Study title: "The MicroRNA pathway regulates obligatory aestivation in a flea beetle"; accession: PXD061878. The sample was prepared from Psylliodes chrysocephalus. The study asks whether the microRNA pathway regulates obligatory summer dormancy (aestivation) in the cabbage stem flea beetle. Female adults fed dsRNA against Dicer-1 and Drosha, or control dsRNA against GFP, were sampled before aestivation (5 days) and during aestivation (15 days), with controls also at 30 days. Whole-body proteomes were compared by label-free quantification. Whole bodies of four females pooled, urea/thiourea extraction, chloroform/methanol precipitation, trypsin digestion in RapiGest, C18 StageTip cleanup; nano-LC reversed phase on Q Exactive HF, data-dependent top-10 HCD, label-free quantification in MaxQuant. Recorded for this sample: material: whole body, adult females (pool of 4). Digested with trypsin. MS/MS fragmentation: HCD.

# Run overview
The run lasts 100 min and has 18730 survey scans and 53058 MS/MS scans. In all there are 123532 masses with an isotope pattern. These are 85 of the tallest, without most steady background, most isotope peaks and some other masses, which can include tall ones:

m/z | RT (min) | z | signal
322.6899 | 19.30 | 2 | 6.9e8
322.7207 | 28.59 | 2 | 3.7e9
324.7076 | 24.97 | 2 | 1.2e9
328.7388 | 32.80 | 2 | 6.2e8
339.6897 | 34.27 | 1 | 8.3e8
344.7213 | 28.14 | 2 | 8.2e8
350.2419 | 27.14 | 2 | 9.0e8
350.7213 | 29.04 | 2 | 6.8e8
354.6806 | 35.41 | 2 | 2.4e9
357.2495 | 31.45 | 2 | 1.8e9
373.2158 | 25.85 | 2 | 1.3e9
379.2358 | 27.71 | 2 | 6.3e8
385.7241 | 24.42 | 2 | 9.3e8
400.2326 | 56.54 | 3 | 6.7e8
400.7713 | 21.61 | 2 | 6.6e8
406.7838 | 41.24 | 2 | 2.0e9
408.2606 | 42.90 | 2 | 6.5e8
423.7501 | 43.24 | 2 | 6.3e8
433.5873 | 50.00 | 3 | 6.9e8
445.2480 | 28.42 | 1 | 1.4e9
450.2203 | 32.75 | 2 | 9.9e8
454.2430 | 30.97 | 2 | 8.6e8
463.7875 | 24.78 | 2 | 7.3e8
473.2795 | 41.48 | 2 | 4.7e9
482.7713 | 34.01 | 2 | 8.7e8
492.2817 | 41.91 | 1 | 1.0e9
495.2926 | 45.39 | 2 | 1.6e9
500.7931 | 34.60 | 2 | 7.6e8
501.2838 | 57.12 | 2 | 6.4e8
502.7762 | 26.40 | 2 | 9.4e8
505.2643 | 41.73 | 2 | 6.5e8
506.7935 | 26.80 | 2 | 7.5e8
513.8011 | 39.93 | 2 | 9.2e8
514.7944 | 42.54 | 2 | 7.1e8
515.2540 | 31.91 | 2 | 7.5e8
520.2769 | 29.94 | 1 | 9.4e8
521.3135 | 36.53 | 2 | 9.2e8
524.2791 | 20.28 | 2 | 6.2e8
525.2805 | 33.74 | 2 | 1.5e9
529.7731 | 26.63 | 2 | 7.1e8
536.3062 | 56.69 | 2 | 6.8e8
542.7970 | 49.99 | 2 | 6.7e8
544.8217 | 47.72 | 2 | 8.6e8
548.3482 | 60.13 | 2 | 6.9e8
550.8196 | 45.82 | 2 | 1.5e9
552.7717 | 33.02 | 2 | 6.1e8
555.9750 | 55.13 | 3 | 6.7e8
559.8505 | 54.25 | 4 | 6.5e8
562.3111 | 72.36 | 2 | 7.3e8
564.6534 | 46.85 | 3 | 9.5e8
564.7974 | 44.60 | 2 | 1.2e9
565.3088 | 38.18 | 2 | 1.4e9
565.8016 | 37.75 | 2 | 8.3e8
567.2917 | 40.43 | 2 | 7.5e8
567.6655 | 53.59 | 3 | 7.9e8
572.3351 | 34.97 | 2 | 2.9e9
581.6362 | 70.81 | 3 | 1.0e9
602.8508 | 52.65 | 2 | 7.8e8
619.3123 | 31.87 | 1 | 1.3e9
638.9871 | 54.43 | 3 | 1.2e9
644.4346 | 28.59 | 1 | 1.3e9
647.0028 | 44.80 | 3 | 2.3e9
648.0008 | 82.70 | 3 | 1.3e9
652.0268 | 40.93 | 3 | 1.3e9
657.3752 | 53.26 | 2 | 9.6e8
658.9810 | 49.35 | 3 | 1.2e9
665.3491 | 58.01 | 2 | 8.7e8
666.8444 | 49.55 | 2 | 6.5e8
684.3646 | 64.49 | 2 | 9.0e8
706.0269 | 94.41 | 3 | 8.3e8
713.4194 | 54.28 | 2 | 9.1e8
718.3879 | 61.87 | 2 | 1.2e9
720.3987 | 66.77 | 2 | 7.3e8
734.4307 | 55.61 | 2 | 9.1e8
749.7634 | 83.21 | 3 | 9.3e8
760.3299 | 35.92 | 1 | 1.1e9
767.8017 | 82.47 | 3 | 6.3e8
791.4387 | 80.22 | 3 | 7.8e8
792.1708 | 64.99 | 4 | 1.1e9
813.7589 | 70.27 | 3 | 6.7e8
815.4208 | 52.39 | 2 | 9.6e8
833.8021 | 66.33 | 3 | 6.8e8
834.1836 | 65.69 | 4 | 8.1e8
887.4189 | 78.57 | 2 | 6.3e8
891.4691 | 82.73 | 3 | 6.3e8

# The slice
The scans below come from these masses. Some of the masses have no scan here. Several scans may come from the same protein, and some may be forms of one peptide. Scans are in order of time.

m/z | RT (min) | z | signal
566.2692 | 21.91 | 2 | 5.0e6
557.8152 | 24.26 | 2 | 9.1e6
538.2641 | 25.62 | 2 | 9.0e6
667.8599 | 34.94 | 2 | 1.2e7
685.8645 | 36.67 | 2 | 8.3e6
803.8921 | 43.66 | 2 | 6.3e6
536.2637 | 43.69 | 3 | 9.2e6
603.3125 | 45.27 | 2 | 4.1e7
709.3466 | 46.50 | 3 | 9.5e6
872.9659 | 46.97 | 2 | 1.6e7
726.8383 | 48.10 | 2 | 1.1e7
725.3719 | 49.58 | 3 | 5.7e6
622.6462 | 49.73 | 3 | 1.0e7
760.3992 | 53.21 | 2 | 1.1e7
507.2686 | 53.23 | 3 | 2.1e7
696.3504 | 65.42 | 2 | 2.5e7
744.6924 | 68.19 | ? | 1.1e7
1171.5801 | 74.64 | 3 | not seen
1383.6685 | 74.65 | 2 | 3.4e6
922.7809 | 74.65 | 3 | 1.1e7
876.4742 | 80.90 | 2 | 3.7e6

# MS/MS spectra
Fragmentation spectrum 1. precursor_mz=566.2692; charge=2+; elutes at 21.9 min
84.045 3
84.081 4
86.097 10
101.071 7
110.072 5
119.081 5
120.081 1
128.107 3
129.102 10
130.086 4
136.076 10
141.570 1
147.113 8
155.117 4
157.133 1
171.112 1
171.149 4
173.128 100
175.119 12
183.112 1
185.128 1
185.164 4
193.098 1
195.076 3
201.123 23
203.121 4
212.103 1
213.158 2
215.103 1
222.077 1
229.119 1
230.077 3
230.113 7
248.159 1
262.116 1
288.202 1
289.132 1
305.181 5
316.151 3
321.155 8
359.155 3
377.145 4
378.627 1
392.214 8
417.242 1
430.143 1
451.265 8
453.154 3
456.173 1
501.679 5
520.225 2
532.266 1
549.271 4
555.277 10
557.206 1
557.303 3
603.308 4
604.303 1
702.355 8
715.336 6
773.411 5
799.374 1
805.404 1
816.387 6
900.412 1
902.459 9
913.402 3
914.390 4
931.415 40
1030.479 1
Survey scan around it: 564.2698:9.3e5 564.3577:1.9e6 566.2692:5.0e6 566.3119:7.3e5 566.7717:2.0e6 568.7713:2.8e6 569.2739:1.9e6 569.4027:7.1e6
Leading candidate: TVDNFYSGTK (prob. 0.99)
From: dihydropyrimidinase (PSYICH_LOCUS6754, A0A9P0CP27)
Marked peaks: 84.08 -> imm. K-NH3, 120.08 -> imm. F, 129.10 -> y1-H2O, 130.09 -> y1-NH3, 136.08 -> imm. Y, 147.11 -> y1, 173.13 -> a2, 183.11 -> b2-H2O, 201.12 -> b2, 215.10 -> int VD, 230.08 -> int DN, 248.16 -> y2, 262.12 -> int NF, 305.18 -> y3, 316.15 -> b3, 377.15 -> int DNF, 392.21 -> y4, 555.28 -> y5, 702.36 -> y6, 799.37 -> y7-NH3, 816.39 -> y7, 913.40 -> y8-H2O, 914.39 -> y8-NH3, 931.42 -> y8, 1030.48 -> y9

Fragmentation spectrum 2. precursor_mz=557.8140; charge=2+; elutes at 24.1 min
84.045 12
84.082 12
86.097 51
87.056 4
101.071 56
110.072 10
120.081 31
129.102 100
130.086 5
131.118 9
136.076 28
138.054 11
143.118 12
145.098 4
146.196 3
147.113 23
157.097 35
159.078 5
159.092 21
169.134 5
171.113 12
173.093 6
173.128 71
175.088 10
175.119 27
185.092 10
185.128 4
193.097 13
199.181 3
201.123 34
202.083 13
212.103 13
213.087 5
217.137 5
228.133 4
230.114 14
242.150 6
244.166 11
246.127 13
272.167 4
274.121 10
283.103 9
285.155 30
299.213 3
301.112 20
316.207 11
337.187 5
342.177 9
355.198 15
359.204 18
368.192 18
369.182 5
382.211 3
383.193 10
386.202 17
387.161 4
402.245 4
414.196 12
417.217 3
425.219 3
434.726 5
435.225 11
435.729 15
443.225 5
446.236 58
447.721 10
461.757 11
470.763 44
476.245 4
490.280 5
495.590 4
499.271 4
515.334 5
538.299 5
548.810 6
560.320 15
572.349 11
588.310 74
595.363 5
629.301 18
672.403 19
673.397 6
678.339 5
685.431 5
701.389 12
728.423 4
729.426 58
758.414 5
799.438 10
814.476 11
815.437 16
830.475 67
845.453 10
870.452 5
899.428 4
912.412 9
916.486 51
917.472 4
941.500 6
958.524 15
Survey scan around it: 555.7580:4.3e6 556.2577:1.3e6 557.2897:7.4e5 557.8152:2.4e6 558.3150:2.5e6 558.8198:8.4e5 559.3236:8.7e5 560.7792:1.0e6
Leading candidate: GVQTGIISPSR (prob. 0.99)
From: dihydropyrimidinase (PSYICH_LOCUS6754, A0A9P0CP27)
Marked peaks: 84.05 -> imm. Q-NH3, 86.10 -> imm. L/I, 101.07 -> imm. Q, 129.10 -> a2, 157.10 -> b2, 175.12 -> y1, 285.16 -> b3, 342.18 -> y3-NH3, 359.20 -> y3, 368.19 -> b4-H2O, 369.18 -> b4-NH3, 386.20 -> b4, 425.22 -> b5-H2O, 443.23 -> b5, 446.24 -> y4, 470.76 -> y9-H2O++, 538.30 -> b6-H2O, 548.81 -> precursor-H2O++, 672.40 -> y6, 729.43 -> y7, 830.48 -> y8, 941.50 -> y9-NH3, 958.52 -> y9

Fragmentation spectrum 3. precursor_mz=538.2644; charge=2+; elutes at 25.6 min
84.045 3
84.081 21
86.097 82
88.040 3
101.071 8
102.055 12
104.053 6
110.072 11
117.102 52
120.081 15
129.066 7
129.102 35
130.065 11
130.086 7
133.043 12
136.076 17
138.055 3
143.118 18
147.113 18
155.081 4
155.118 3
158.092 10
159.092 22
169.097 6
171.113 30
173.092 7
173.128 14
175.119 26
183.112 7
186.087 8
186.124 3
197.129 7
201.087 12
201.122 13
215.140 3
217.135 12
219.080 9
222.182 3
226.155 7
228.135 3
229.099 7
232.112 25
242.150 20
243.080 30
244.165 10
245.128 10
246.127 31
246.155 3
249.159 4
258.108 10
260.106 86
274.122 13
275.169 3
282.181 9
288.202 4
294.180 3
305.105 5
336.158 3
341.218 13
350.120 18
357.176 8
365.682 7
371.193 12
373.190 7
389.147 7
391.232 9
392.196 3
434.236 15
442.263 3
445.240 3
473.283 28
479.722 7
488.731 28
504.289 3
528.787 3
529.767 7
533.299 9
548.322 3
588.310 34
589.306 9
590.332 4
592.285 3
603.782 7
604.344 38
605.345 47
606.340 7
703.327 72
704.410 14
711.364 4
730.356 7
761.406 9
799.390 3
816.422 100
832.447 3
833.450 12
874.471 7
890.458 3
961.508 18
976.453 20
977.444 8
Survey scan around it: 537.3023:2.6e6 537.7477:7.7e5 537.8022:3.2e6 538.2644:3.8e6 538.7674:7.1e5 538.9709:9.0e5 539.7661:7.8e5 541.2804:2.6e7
Leading candidate: VC(+57.02)LDDGQLR (prob. 0.99)
From: dihydropyrimidinase (PSYICH_LOCUS6754, A0A9P0CP27)
Marked peaks: 84.05 -> imm. Q-NH3, 86.10 -> imm. L/I, 88.04 -> imm. D, 101.07 -> imm. Q, 133.04 -> imm. C(cam), 158.09 -> y1-NH3, 175.12 -> y1, 232.11 -> a2, 260.11 -> b2, 288.20 -> y2, 373.19 -> b3, 389.15 -> int C(+57.02)LD, 473.28 -> y4, 479.72 -> y8-H2O++, 488.73 -> y8++, 588.31 -> y5, 799.39 -> y7-NH3, 816.42 -> y7, 976.45 -> y8

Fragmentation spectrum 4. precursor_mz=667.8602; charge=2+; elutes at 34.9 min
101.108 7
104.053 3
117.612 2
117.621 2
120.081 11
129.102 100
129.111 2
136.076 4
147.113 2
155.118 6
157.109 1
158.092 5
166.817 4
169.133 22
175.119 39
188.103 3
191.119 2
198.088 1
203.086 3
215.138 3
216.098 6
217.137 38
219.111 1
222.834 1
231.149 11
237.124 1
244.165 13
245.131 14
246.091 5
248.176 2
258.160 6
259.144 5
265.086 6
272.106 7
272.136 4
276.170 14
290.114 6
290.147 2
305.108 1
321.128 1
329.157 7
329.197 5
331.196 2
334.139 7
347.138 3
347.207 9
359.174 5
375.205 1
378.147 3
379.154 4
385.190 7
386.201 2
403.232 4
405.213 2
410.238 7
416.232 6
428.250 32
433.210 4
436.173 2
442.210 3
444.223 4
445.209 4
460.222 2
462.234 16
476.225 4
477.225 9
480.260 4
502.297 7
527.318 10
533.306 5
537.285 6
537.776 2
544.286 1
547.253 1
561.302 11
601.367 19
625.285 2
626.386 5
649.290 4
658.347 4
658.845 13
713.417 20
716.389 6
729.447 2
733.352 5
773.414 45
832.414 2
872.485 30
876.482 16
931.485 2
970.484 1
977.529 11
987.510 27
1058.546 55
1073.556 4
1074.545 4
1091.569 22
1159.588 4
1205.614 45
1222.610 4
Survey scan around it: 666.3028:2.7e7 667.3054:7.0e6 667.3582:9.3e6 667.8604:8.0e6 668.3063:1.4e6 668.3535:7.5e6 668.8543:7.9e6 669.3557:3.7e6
Leading candidate: KFADVGDVVIDR at M+1 (prob. 0.99)
From: Calcium-transporting ATPase (PSYICH_LOCUS15424, A0A9P0DBF1)
Marked peaks: 101.11 -> a1, 120.08 -> imm. F, 157.11 -> y1-H2O, 158.09 -> y1-NH3, 175.12 -> y1, 191.12 -> int FA-CO, 219.11 -> int FA, 248.18 -> a2, 258.16 -> b2-H2O, 259.14 -> b2-NH3, 272.14 -> y2-H2O, 276.17 -> b2, 290.15 -> y2, 329.20 -> b3-H2O, 334.14 -> int FAD, 347.21 -> b3, 386.20 -> y3-NH3, 403.23 -> y3, 433.21 -> int FADV, 444.22 -> b4-H2O, 445.21 -> b4-NH3, 462.23 -> b4, 502.30 -> y4, 533.31 -> a5, 561.30 -> b5, 601.37 -> y5, 658.35 -> precursor-H2O++, 658.85 -> precursor-NH3++, 716.39 -> y6, 733.35 -> b7, 773.41 -> y7, 832.41 -> b8, 872.49 -> y8, 931.49 -> b9, 970.48 -> y9-NH3, 987.51 -> y9, 1058.55 -> y10, 1159.59 -> b11, 1205.61 -> y11

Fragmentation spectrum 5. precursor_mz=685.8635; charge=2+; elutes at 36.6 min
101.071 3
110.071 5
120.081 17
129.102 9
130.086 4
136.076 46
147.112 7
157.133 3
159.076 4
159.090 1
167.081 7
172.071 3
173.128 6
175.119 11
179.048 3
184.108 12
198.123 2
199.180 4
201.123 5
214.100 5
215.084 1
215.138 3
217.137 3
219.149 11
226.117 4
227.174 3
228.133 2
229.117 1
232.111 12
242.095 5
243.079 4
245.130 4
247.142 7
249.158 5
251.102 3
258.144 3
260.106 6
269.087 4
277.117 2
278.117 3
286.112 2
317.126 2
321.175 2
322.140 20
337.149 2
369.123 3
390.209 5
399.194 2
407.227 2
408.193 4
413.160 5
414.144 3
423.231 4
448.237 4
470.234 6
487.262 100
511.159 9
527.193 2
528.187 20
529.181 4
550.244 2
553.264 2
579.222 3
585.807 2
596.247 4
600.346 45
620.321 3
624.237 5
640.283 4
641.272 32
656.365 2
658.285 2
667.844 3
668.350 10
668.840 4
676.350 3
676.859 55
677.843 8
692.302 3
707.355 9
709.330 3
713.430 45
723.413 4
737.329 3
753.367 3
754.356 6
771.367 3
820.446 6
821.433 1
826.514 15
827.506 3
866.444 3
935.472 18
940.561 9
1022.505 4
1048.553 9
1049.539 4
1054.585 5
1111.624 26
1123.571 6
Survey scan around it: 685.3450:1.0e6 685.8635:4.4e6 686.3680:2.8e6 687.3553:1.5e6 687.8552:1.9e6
Leading candidate: QMGNNLIIPGGTR (prob. 0.99)
From: dihydropyrimidinase (PSYICH_LOCUS6754, A0A9P0CP27)
Marked peaks: 101.07 -> a1, 172.07 -> int GN, 175.12 -> y1, 199.18 -> int LI-CO, 227.17 -> int LI, 228.13 -> int NL, 232.11 -> a2, 242.10 -> b2-H2O, 243.08 -> b2-NH3, 260.11 -> b2, 286.11 -> int GNN, 317.13 -> b3, 390.21 -> y4, 413.16 -> b4-H2O, 414.14 -> b4-NH3, 470.23 -> y5-NH3, 487.26 -> y5, 528.19 -> b5-NH3, 600.35 -> y6, 640.28 -> b6-H2O, 641.27 -> b6-NH3, 676.86 -> precursor-H2O++, 713.43 -> y7, 753.37 -> b7-H2O, 754.36 -> b7-NH3, 826.51 -> y8, 940.56 -> y9, 1111.62 -> y11
Probably co-isolated: TGYIDLSTATAEK, charge 2, m/z 685.35; its peaks: 147.11 -> y1, 159.08 -> b2, 322.14 -> b3, 448.24 -> y4, 620.32 -> y6, 707.36 -> y7, 820.45 -> y8, 935.47 -> y9, 1048.55 -> y10

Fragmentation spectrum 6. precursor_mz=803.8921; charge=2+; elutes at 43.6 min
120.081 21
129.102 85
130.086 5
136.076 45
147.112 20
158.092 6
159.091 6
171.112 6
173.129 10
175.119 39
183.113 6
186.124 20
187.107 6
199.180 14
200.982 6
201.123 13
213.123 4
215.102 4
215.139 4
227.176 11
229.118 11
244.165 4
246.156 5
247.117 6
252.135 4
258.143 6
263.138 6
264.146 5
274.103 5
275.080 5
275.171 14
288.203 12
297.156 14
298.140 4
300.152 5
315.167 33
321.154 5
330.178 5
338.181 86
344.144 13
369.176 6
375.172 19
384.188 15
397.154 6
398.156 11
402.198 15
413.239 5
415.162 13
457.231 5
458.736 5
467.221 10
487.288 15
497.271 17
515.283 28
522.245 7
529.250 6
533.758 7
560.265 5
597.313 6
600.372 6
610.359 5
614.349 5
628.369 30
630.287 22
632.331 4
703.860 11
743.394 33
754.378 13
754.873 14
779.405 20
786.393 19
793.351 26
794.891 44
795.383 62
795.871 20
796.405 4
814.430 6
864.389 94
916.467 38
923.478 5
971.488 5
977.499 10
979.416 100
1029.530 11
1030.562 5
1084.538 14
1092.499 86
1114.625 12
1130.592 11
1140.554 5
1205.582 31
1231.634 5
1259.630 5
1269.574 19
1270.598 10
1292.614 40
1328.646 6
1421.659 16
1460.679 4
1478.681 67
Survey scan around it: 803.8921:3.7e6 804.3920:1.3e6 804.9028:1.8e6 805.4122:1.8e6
Leading candidate: KGESLLDAYYEYR (prob. 0.99)
From: dihydropyrimidinase (PSYICH_LOCUS6754, A0A9P0CP27)
Marked peaks: 136.08 -> imm. Y, 158.09 -> y1-NH3, 173.13 -> int SL-CO, 175.12 -> y1, 183.11 -> int SL-H2O, 186.12 -> b2, 199.18 -> int LL-CO, 201.12 -> int SL, 227.18 -> int LL, 229.12 -> int LD, 274.10 -> int GES, 297.16 -> b3-H2O, 298.14 -> b3-NH3, 315.17 -> b3, 321.15 -> y2-NH3, 338.18 -> y2, 384.19 -> b4-H2O, 402.20 -> b4, 413.24 -> int LLDA, 467.22 -> y3, 487.29 -> a5, 497.27 -> b5-H2O, 515.28 -> b5, 600.37 -> a6, 610.36 -> b6-H2O, 628.37 -> b6, 630.29 -> y4, 743.39 -> b7, 793.35 -> y5, 794.89 -> precursor-H2O++, 795.38 -> precursor-NH3++, 814.43 -> b8, 864.39 -> y6, 977.50 -> b9, 979.42 -> y7, 1092.50 -> y8, 1140.55 -> b10, 1205.58 -> y9, 1292.61 -> y10, 1421.66 -> y11, 1460.68 -> y12-H2O, 1478.68 -> y12

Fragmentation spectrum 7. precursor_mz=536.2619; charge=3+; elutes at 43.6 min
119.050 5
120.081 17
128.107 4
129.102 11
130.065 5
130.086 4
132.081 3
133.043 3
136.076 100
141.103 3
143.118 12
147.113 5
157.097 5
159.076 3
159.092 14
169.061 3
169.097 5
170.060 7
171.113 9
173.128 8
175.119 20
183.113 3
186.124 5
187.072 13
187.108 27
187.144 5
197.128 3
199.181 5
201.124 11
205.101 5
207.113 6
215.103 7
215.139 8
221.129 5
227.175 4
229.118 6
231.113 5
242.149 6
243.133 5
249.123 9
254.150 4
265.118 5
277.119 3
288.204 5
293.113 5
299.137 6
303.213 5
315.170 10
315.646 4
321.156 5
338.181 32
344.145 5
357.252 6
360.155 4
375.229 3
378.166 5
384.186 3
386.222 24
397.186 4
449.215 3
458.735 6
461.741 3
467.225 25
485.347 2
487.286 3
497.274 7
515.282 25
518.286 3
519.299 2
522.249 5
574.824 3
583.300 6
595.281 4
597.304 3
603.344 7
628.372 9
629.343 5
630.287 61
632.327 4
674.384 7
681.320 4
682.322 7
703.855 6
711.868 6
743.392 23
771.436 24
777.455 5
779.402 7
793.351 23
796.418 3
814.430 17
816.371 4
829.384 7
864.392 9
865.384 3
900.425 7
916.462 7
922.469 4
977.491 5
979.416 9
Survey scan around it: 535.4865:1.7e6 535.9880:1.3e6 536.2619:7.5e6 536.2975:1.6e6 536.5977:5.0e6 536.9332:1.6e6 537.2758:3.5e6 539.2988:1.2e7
Same neutral mass as scan 6, in a different charge state and at about the same time. Shared peaks include that scan's b9, y1, y2, y3, y4, y5, y6 and y7.
Leading candidate: KGESLLDAYYEYR (prob. 0.99)
From: dihydropyrimidinase (PSYICH_LOCUS6754, A0A9P0CP27)
Marked peaks: 136.08 -> imm. Y, 159.08 -> int GE-CO, 169.06 -> int GE-H2O, 169.10 -> b2-NH3, 173.13 -> int SL-CO, 175.12 -> y1, 183.11 -> int SL-H2O, 186.12 -> b2, 187.07 -> int GE, 199.18 -> int LL-CO, 201.12 -> int SL, 227.18 -> int LL, 229.12 -> int LD, 265.12 -> int YE-CO, 293.11 -> int YE, 315.17 -> b3, 315.65 -> y4++, 321.16 -> y2-NH3, 338.18 -> y2, 384.19 -> b4-H2O, 449.22 -> y3-H2O, 467.23 -> y3, 487.29 -> a5, 497.27 -> b5-H2O, 515.28 -> b5, 628.37 -> b6, 630.29 -> y4, 743.39 -> b7, 793.35 -> y5, 796.42 -> b8-H2O, 814.43 -> b8, 864.39 -> y6, 977.49 -> b9, 979.42 -> y7

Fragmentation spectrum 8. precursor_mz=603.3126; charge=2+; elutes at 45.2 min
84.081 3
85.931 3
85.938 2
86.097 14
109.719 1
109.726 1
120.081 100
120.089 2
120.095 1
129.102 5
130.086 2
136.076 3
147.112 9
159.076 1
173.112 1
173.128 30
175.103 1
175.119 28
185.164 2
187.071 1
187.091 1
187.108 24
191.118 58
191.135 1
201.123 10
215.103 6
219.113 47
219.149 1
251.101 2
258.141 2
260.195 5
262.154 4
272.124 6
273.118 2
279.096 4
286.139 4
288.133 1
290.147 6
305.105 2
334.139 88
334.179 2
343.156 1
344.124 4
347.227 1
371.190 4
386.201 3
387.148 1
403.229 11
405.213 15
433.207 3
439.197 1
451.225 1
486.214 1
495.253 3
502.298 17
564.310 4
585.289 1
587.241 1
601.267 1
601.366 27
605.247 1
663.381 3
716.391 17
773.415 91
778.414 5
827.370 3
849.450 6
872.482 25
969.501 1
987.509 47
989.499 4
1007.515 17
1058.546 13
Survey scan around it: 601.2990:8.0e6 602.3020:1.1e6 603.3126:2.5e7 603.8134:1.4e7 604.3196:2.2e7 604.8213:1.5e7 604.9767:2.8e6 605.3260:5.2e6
Leading candidate: FADVGDVVIDR (prob. 0.99)
From: Calcium-transporting ATPase (PSYICH_LOCUS15424, A0A9P0DBF1)
Marked peaks: 86.10 -> imm. L/I, 120.08 -> imm. F, 159.08 -> int AD-CO, 175.12 -> y1, 187.07 -> int AD, 187.11 -> int DV-CO, 191.12 -> a2, 215.10 -> int DV, 219.11 -> b2, 272.12 -> int DVG, 273.12 -> y2-NH3, 286.14 -> int ADV, 290.15 -> y2, 334.14 -> b3, 371.19 -> int VGDV, 386.20 -> y3-NH3, 387.15 -> int DVGD, 403.23 -> y3, 405.21 -> a4, 433.21 -> b4, 502.30 -> y4, 587.24 -> b6-H2O, 601.37 -> y5, 716.39 -> y6, 773.42 -> y7, 872.48 -> y8, 969.50 -> y9-H2O, 987.51 -> y9, 1058.55 -> y10

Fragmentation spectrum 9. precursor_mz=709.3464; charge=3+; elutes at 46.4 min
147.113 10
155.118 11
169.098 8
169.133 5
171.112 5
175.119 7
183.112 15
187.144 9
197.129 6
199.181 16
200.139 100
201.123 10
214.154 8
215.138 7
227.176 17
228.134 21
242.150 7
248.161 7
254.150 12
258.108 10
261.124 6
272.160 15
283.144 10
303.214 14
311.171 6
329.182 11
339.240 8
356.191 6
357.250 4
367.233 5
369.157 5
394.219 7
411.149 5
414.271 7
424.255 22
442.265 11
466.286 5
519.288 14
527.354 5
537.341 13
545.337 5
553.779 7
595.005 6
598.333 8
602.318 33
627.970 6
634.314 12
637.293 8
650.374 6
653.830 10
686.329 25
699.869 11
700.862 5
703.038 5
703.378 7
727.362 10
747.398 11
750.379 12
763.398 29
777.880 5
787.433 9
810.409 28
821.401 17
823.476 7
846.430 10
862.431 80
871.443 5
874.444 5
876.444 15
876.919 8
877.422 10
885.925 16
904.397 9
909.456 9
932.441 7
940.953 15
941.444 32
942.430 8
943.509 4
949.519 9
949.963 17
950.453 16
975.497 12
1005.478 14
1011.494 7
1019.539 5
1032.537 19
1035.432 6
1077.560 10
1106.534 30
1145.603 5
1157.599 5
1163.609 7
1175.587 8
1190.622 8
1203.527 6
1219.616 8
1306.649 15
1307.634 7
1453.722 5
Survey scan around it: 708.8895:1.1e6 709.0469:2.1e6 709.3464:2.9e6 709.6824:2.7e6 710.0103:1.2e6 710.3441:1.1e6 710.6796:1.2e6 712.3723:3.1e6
Leading candidate: NIQESTFSLTEELDTDRK (prob. 0.99)
From: dihydropyrimidinase (PSYICH_LOCUS6754, A0A9P0CP27)
Marked peaks: 147.11 -> y1, 200.14 -> a2, 228.13 -> b2, 303.21 -> y2, 356.19 -> b3, 519.29 -> y4, 634.31 -> y5, 653.83 -> y11++, 727.36 -> y12++, 747.40 -> y6, 777.88 -> y13++, 821.40 -> y14++, 876.44 -> y7, 876.92 -> y15-H2O++, 877.42 -> y15-H2O++ iso1, 885.93 -> y15++, 940.95 -> y16-H2O++, 941.44 -> y16-NH3++, 949.96 -> y16++, 1005.48 -> y8, 1106.53 -> y9, 1219.62 -> y10, 1306.65 -> y11, 1453.72 -> y12
Probably co-isolated: IGTIGIPYPGTEAK, charge 2, m/z 708.89; its peaks: 171.11 -> b2, 272.16 -> b3, 442.27 -> b5, 602.32 -> y6, 862.43 -> y8, 1032.54 -> y10

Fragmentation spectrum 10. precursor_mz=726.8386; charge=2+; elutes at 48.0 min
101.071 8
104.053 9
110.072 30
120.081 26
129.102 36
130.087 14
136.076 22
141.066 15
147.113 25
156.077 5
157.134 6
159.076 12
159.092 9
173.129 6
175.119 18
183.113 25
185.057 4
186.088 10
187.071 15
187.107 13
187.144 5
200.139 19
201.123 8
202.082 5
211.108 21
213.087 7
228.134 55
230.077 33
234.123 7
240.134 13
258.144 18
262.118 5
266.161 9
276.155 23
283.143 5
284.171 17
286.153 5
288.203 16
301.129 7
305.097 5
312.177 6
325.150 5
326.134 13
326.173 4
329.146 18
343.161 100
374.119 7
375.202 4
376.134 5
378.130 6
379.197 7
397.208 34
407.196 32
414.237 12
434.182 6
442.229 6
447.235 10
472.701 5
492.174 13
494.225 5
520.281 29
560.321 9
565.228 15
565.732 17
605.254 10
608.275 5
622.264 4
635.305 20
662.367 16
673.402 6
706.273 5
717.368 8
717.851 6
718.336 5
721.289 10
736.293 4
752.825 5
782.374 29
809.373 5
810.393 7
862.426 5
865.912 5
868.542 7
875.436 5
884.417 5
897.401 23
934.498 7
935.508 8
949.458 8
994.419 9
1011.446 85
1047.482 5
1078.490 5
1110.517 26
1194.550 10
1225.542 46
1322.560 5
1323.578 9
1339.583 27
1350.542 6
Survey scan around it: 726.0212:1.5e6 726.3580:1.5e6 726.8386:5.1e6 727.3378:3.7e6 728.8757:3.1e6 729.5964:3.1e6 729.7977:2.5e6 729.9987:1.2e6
Leading candidate: INDVNDFDLMEK (prob. 0.99)
From: dihydropyrimidinase (PSYICH_LOCUS6754, A0A9P0CP27)
Marked peaks: 104.05 -> imm. M, 120.08 -> imm. F, 129.10 -> y1-H2O, 130.09 -> y1-NH3, 147.11 -> y1, 200.14 -> a2, 202.08 -> int ND-CO, 211.11 -> b2-NH3, 228.13 -> b2, 230.08 -> int ND, 258.14 -> y2-H2O, 276.16 -> y2, 325.15 -> b3-H2O, 326.13 -> b3-NH3, 329.15 -> int NDV, 343.16 -> b3, 378.13 -> int DFD, 407.20 -> y3, 414.24 -> a4, 442.23 -> b4, 492.17 -> int NDFD, 520.28 -> y4, 635.31 -> y5, 782.37 -> y6, 897.40 -> y7, 994.42 -> y8-NH3, 1011.45 -> y8, 1110.52 -> y9, 1225.54 -> y10, 1322.56 -> y11-NH3, 1339.58 -> y11

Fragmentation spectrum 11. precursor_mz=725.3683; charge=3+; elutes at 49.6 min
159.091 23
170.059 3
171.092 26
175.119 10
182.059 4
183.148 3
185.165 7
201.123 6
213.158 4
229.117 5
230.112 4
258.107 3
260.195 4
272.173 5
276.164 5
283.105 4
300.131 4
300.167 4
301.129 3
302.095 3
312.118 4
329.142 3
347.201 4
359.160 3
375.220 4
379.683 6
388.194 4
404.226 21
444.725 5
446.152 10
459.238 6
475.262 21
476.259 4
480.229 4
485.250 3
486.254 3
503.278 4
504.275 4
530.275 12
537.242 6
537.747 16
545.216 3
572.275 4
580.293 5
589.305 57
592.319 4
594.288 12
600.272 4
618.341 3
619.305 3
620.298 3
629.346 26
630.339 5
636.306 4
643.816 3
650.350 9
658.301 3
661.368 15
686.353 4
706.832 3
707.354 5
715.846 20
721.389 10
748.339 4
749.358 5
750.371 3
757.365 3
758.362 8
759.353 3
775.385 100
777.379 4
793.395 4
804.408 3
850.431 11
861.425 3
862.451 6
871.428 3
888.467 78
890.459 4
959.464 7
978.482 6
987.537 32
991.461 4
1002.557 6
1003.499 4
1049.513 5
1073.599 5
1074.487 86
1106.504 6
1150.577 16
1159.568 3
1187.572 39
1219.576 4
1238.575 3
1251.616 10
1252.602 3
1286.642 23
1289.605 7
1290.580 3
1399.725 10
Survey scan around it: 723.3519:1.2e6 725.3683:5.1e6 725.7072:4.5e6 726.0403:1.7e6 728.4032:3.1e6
Leading candidate: KGC(+57.02)IAVGSDADIVIWNAGATR (prob. 0.90)
From: dihydropyrimidinase (PSYICH_LOCUS6754, A0A9P0CP27)
Marked peaks: 159.09 -> imm. W, 175.12 -> y1, 185.17 -> int IV-CO, 201.12 -> int DI-CO, 213.16 -> int IV, 229.12 -> int DI, 230.11 -> int GAT, 276.16 -> y2, 301.13 -> int WN, 347.20 -> y3, 379.68 -> y7-NH3++, 388.19 -> y7++, 404.23 -> y4, 459.24 -> b4, 475.26 -> y5, 480.23 -> b10++, 485.25 -> int IWNA, 530.28 -> b5, 537.75 -> b11++, 572.28 -> y6-NH3, 589.31 -> y6, 594.29 -> b12++, 629.35 -> b6, 757.37 -> y7-H2O, 758.36 -> y7-NH3, 775.39 -> y7, 850.43 -> b16++, 888.47 -> y8, 959.46 -> b10, 987.54 -> y9, 1074.49 -> b11, 1187.57 -> b12, 1286.64 -> b13, 1399.73 -> b14

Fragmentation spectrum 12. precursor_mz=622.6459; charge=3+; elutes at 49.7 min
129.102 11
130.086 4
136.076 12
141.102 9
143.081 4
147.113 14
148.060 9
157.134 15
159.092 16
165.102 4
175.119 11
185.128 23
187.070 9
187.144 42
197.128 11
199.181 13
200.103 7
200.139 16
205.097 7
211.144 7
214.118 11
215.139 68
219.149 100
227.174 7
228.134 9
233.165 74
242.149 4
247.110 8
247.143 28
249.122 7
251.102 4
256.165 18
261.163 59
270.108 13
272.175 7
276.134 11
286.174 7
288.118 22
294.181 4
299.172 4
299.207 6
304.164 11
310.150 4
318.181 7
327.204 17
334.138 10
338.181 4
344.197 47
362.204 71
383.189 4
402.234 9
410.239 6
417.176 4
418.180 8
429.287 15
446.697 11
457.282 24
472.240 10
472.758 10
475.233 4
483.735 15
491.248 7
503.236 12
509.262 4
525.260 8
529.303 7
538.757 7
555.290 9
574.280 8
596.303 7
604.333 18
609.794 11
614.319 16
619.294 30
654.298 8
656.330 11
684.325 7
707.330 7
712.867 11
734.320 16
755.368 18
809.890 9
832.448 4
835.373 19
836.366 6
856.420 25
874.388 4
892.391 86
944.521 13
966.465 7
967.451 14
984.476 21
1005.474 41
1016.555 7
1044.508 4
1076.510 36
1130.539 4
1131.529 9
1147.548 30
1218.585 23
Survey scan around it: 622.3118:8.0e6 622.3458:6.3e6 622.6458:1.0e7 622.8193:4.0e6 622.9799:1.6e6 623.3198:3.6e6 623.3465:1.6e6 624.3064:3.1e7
Leading candidate: VFGETLAAALGTDGSHYR at M+1 (prob. 0.99)
From: dihydropyrimidinase (PSYICH_LOCUS6754, A0A9P0CP27)
Marked peaks: 136.08 -> imm. Y, 175.12 -> y1, 214.12 -> int AAA, 219.15 -> a2, 242.15 -> int ALG, 247.14 -> b2, 256.17 -> int LAA, 270.11 -> int GET-H2O, 286.17 -> int TLA, 288.12 -> int GET, 304.16 -> b3, 310.15 -> y5++, 327.20 -> int LAAA, 334.14 -> int FGE, 338.18 -> y2, 446.70 -> y8++, 475.23 -> y3, 503.24 -> y9++, 538.76 -> y10++, 574.28 -> y11++, 609.79 -> y12++, 619.29 -> y5, 734.32 -> y6, 755.37 -> b16-H2O++, 809.89 -> y16++, 835.37 -> y7, 874.39 -> y8-H2O, 892.39 -> y8, 1005.47 -> y9, 1076.51 -> y10, 1147.55 -> y11, 1218.59 -> y12

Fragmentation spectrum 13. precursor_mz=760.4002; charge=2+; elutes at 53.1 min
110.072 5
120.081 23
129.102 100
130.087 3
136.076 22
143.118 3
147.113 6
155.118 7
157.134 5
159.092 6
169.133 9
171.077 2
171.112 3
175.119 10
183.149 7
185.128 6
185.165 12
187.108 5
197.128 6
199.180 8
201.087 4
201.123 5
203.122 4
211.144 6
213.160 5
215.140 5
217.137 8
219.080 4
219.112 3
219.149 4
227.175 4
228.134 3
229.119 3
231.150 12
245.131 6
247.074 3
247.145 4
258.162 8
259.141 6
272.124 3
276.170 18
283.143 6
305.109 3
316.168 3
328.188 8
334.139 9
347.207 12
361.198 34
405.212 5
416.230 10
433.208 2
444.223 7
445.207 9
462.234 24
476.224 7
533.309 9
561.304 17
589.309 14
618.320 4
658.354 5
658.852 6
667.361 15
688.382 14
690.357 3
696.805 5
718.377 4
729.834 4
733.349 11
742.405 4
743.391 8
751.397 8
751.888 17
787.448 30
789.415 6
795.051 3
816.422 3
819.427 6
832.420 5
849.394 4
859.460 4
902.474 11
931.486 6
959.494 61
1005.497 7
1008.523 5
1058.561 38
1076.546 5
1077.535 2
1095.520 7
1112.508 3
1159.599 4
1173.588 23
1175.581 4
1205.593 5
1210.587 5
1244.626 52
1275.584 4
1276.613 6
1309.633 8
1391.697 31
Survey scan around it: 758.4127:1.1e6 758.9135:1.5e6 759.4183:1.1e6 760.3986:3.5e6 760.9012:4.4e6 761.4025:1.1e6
Leading candidate: KFADVGDVVIDRW (prob. 0.99)
From: Calcium-transporting ATPase (PSYICH_LOCUS15424, A0A9P0DBF1)
Marked peaks: 120.08 -> imm. F, 159.09 -> imm. W, 185.17 -> int VI-CO, 201.12 -> int ID-CO, 213.16 -> int VI, 219.11 -> int FA, 229.12 -> int ID, 258.16 -> b2-H2O, 259.14 -> b2-NH3, 272.12 -> int DVG, 276.17 -> b2, 328.19 -> int VID, 334.14 -> int FAD, 347.21 -> b3, 361.20 -> y2, 433.21 -> int FADV, 444.22 -> b4-H2O, 445.21 -> b4-NH3, 462.23 -> b4, 476.22 -> y3, 533.31 -> a5, 561.30 -> b5, 589.31 -> y4, 618.32 -> b6, 658.35 -> b12++, 658.85 -> b12++ iso1, 688.38 -> y5, 733.35 -> b7, 751.40 -> precursor-H2O++, 751.89 -> precursor-NH3++, 787.45 -> y6, 832.42 -> b8, 902.47 -> y7, 931.49 -> b9, 959.49 -> y8, 1058.56 -> y9, 1159.60 -> b11, 1173.59 -> y10, 1244.63 -> y11, 1391.70 -> y12

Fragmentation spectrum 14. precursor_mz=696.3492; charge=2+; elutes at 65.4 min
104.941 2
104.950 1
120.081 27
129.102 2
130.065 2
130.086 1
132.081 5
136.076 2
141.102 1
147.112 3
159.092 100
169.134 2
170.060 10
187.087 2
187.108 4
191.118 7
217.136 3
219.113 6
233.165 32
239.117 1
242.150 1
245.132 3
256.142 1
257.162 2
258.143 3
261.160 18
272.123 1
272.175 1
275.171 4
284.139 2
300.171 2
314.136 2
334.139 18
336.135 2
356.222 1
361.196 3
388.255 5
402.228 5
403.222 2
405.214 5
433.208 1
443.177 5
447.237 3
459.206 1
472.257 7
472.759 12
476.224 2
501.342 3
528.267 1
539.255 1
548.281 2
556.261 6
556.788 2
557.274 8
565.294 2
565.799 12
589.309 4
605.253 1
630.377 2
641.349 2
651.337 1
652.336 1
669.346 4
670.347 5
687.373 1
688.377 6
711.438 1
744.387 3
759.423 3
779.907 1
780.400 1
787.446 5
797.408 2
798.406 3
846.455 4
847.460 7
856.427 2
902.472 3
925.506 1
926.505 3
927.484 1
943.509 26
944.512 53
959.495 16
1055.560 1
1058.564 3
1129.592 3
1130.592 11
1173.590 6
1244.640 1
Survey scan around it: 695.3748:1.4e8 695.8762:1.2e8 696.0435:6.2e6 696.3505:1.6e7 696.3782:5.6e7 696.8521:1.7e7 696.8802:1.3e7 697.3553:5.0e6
Against scan 13, the neutral mass is about 128.10 Da lighter. The peaks in common include that scan's y3, y4, y5, y6, y7, y8, y9 and y10. Shifted by that mass: scan 13's b4 to 334.14 (b3 here), b5 to 433.21 (b4 here), b7 to 605.25 (b6 here).
Leading candidate: FADVGDVVIDRW (prob. 0.99)
From: Calcium-transporting ATPase (PSYICH_LOCUS15424, A0A9P0DBF1)
Marked peaks: 120.08 -> imm. F, 159.09 -> imm. W, 187.09 -> y1-H2O, 191.12 -> a2, 219.11 -> b2, 272.12 -> int DVG, 334.14 -> b3, 361.20 -> y2, 405.21 -> a4, 433.21 -> b4, 476.22 -> y3, 589.31 -> y4, 605.25 -> b6, 688.38 -> y5, 787.45 -> y6, 902.47 -> y7, 959.50 -> y8, 1058.56 -> y9, 1173.59 -> y10
Probably co-isolated: FLWPSEELLQK, charge 2, m/z 695.37; its peaks: 147.11 -> y1, 261.16 -> b2, 275.17 -> y2, 388.26 -> y3, 447.24 -> b3, 501.34 -> y4, 630.38 -> y5, 759.42 -> y6, 846.46 -> y7, 943.51 -> y8, 1129.59 -> y9

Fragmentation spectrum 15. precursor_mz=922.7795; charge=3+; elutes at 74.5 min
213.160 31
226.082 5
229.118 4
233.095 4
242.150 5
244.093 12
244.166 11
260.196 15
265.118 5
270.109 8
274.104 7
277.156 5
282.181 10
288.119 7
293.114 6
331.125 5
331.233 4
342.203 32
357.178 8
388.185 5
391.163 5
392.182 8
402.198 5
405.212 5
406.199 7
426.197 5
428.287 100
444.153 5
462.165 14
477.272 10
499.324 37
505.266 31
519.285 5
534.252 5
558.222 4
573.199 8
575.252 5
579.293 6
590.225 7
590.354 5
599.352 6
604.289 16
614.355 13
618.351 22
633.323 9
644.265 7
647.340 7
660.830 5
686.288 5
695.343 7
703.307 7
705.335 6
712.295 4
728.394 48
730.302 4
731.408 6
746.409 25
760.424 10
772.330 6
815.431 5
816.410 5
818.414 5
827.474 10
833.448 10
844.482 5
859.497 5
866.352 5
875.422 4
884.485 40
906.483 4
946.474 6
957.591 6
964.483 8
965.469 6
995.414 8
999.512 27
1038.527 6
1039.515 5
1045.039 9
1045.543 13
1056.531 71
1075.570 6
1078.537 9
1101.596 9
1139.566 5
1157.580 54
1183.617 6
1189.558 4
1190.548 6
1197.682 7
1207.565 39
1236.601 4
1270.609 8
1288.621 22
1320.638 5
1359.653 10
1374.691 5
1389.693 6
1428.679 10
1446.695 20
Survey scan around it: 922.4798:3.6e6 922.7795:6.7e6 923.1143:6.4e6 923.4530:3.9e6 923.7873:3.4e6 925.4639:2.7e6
Leading candidate: IVEYLQSMNEISAMTGDGVNDAPALK (prob. 0.99)
From: Calcium-transporting ATPase (PSYICH_LOCUS15424, A0A9P0DBF1)
Marked peaks: 213.16 -> b2, 226.08 -> int NE-H2O, 229.12 -> int VE, 233.10 -> int MT, 242.15 -> int LQ, 244.09 -> int NE, 260.20 -> y2, 265.12 -> int EY-CO, 274.10 -> int TGD, 277.16 -> int YL, 282.18 -> int PAL, 293.11 -> int EY, 331.13 -> int TGDG, 331.23 -> y3, 342.20 -> b3, 357.18 -> int NEI, 388.19 -> int EYL-H2O, 391.16 -> int SAMT, 392.18 -> int VEY, 405.21 -> int YLQ, 406.20 -> int EYL, 428.29 -> y4, 462.17 -> int SMNE, 477.27 -> a4, 499.32 -> y5, 505.27 -> b4, 579.29 -> y12++, 590.35 -> a5, 614.36 -> y6, 618.35 -> b5, 728.39 -> y7, 746.41 -> b6, 815.43 -> b7-H2O, 816.41 -> b7-NH3, 833.45 -> b7, 884.49 -> y9, 946.47 -> b8-H2O, 964.48 -> b8, 999.51 -> y10, 1038.53 -> y11-H2O, 1039.52 -> y11-NH3, 1056.53 -> y11, 1139.57 -> y12-H2O, 1157.58 -> y12, 1189.56 -> b10-H2O, 1190.55 -> b10-NH3, 1207.57 -> b10, 1270.61 -> y13-H2O, 1288.62 -> y13, 1320.64 -> b11, 1359.65 -> y14, 1428.68 -> y15-H2O, 1446.70 -> y15

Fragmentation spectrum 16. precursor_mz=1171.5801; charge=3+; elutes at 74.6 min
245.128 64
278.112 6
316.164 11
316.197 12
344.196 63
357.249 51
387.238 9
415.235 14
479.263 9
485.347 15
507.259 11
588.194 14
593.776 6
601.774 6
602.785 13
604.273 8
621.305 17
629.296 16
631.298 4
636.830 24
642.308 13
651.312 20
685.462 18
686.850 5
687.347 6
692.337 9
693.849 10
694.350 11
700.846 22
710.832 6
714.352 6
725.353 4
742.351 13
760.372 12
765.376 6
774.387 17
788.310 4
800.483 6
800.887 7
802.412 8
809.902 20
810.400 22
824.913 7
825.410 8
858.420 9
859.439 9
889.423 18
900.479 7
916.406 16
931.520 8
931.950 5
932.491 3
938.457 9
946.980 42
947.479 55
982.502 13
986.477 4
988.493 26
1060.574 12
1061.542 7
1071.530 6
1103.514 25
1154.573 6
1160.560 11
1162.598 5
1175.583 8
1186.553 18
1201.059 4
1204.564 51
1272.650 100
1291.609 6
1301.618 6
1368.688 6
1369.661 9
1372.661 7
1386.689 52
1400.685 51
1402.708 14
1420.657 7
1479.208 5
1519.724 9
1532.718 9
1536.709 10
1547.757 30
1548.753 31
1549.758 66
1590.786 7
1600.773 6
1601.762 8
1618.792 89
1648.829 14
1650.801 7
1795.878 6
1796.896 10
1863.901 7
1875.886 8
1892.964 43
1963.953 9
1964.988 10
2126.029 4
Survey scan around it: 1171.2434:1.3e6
Leading candidate: VVEGYGHFVDTPVFAPFVYNPDEMDSLKPIK at M+2 (prob. 0.99)
From: dihydropyrimidinase (PSYICH_LOCUS6754, A0A9P0CP27)
Marked peaks: 245.13 -> int PF, 278.11 -> int YN, 316.16 -> int FAP, 344.20 -> int PVF, 357.25 -> y3, 415.24 -> int PVFA, 485.35 -> y4, 507.26 -> int PFVY, 588.19 -> int PDEMD, 593.78 -> b11-H2O++, 602.79 -> b11++, 621.31 -> int PFVYN, 636.83 -> y11++, 642.31 -> b12-H2O++, 651.31 -> b12++, 685.46 -> y6, 693.85 -> y12++, 694.35 -> y12++ iso1, 700.85 -> b13++, 742.35 -> b7, 765.38 -> b14-H2O++, 774.39 -> b14++, 800.48 -> y7, 800.89 -> b15-H2O++, 809.90 -> b15++, 810.40 -> b15++ iso1, 824.91 -> y14++, 825.41 -> y14++ iso1, 858.42 -> b16++, 889.42 -> b8, 931.52 -> y8, 931.95 -> b17++, 938.46 -> y16-NH3++, 946.98 -> y16++, 947.48 -> y16++ iso1, 982.50 -> y17++, 988.49 -> b9, 1060.57 -> y9, 1103.51 -> b10, 1175.58 -> y10, 1186.55 -> b11-H2O, 1204.56 -> b11, 1272.65 -> y11, 1301.62 -> b12, 1368.69 -> y12-H2O, 1369.66 -> y12-NH3, 1386.69 -> y12, 1400.69 -> b13, 1532.72 -> y13-NH3, 1547.76 -> b14, 1548.75 -> b14 iso1, 1549.76 -> y13, 1590.79 -> a15, 1600.77 -> b15-H2O, 1618.79 -> b15, 1648.83 -> y14, 1795.88 -> y15, 1796.90 -> y15 iso1, 1892.96 -> y16

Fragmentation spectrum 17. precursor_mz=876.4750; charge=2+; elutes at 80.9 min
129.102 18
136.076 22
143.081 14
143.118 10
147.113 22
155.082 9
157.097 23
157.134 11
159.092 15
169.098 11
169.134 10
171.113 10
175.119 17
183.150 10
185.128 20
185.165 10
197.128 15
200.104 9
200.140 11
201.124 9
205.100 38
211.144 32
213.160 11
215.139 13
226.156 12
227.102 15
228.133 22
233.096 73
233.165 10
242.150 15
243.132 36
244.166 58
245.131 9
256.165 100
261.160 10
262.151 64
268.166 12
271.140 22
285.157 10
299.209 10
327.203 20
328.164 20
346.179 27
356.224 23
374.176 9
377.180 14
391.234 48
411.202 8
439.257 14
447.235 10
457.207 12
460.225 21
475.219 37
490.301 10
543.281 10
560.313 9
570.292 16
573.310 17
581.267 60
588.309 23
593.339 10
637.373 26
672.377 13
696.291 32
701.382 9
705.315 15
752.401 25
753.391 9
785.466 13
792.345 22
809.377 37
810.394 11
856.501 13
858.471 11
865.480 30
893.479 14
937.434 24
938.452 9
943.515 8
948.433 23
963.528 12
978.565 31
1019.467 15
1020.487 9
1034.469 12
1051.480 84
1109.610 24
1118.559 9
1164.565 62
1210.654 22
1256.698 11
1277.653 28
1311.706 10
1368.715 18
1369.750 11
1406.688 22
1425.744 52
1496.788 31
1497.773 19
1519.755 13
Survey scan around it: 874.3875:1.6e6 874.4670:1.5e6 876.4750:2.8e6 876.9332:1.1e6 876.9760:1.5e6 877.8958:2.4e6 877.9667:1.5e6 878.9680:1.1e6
Leading candidate: AAIAGGTTMIIDFVFPK (prob. 0.99)
From: dihydropyrimidinase (PSYICH_LOCUS6754, A0A9P0CP27)
Marked peaks: 129.10 -> y1-H2O, 143.08 -> b2, 147.11 -> y1, 226.16 -> y2-H2O, 242.15 -> int IAG, 244.17 -> y2, 256.17 -> b3, 299.21 -> a4, 327.20 -> b4, 346.18 -> int TMI, 391.23 -> y3, 490.30 -> y4, 637.37 -> y5, 752.40 -> y6, 865.48 -> y7, 978.57 -> y8, 1109.61 -> y9, 1210.65 -> y10, 1311.71 -> y11, 1368.72 -> y12, 1425.74 -> y13, 1496.79 -> y14

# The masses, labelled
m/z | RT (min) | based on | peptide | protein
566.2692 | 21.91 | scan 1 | TVDNFYSGTK | dihydropyrimidinase (A0A9P0CP27)
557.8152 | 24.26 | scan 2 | GVQTGIISPSR | dihydropyrimidinase (A0A9P0CP27)
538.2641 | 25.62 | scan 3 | VC(+57.02)LDDGQLR | dihydropyrimidinase (A0A9P0CP27)
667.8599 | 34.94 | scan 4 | KFADVGDVVIDR at M+1 | Calcium-transporting ATPase (A0A9P0DBF1)
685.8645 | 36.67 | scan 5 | QMGNNLIIPGGTR | dihydropyrimidinase (A0A9P0CP27)
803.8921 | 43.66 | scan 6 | KGESLLDAYYEYR | dihydropyrimidinase (A0A9P0CP27)
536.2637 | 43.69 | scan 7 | KGESLLDAYYEYR | dihydropyrimidinase (A0A9P0CP27)
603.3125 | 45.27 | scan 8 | FADVGDVVIDR | Calcium-transporting ATPase (A0A9P0DBF1)
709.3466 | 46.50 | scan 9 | NIQESTFSLTEELDTDRK | dihydropyrimidinase (A0A9P0CP27)
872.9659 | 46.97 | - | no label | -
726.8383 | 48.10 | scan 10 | INDVNDFDLMEK | dihydropyrimidinase (A0A9P0CP27)
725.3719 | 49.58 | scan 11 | KGC(+57.02)IAVGSDADIVIWNAGATR | dihydropyrimidinase (A0A9P0CP27)
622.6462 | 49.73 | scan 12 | VFGETLAAALGTDGSHYR at M+1 | dihydropyrimidinase (A0A9P0CP27)
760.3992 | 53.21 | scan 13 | KFADVGDVVIDRW | Calcium-transporting ATPase (A0A9P0DBF1)
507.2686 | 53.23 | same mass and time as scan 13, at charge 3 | KFADVGDVVIDRW | Calcium-transporting ATPase (A0A9P0DBF1)
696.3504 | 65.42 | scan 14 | FADVGDVVIDRW | Calcium-transporting ATPase (A0A9P0DBF1)
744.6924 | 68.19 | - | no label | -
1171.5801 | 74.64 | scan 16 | VVEGYGHFVDTPVFAPFVYNPDEMDSLKPIK at M+2 | dihydropyrimidinase (A0A9P0CP27)
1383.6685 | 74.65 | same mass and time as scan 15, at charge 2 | IVEYLQSMNEISAMTGDGVNDAPALK | Calcium-transporting ATPase (A0A9P0DBF1)
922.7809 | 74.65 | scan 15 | IVEYLQSMNEISAMTGDGVNDAPALK | Calcium-transporting ATPase (A0A9P0DBF1)
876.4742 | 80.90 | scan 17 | AAIAGGTTMIIDFVFPK | dihydropyrimidinase (A0A9P0CP27)

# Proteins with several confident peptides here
- Scans 1, 2, 3, 5, 6, 7, 9, 10, 11, 12, 16 and 17: 11 peptides of dihydropyrimidinase (PSYICH_LOCUS6754, A0A9P0CP27). These scans cover residues 85-97, 126-165, 312-329, 407-417, 436-456, 490-541 and 577-594 of its 611 residues.
- Scans 4, 8, 13, 14 and 15: 5 peptides of Calcium-transporting ATPase (PSYICH_LOCUS15424, A0A9P0DBF1). These scans cover residues 686-711 and 989-1001 of its 1001 residues.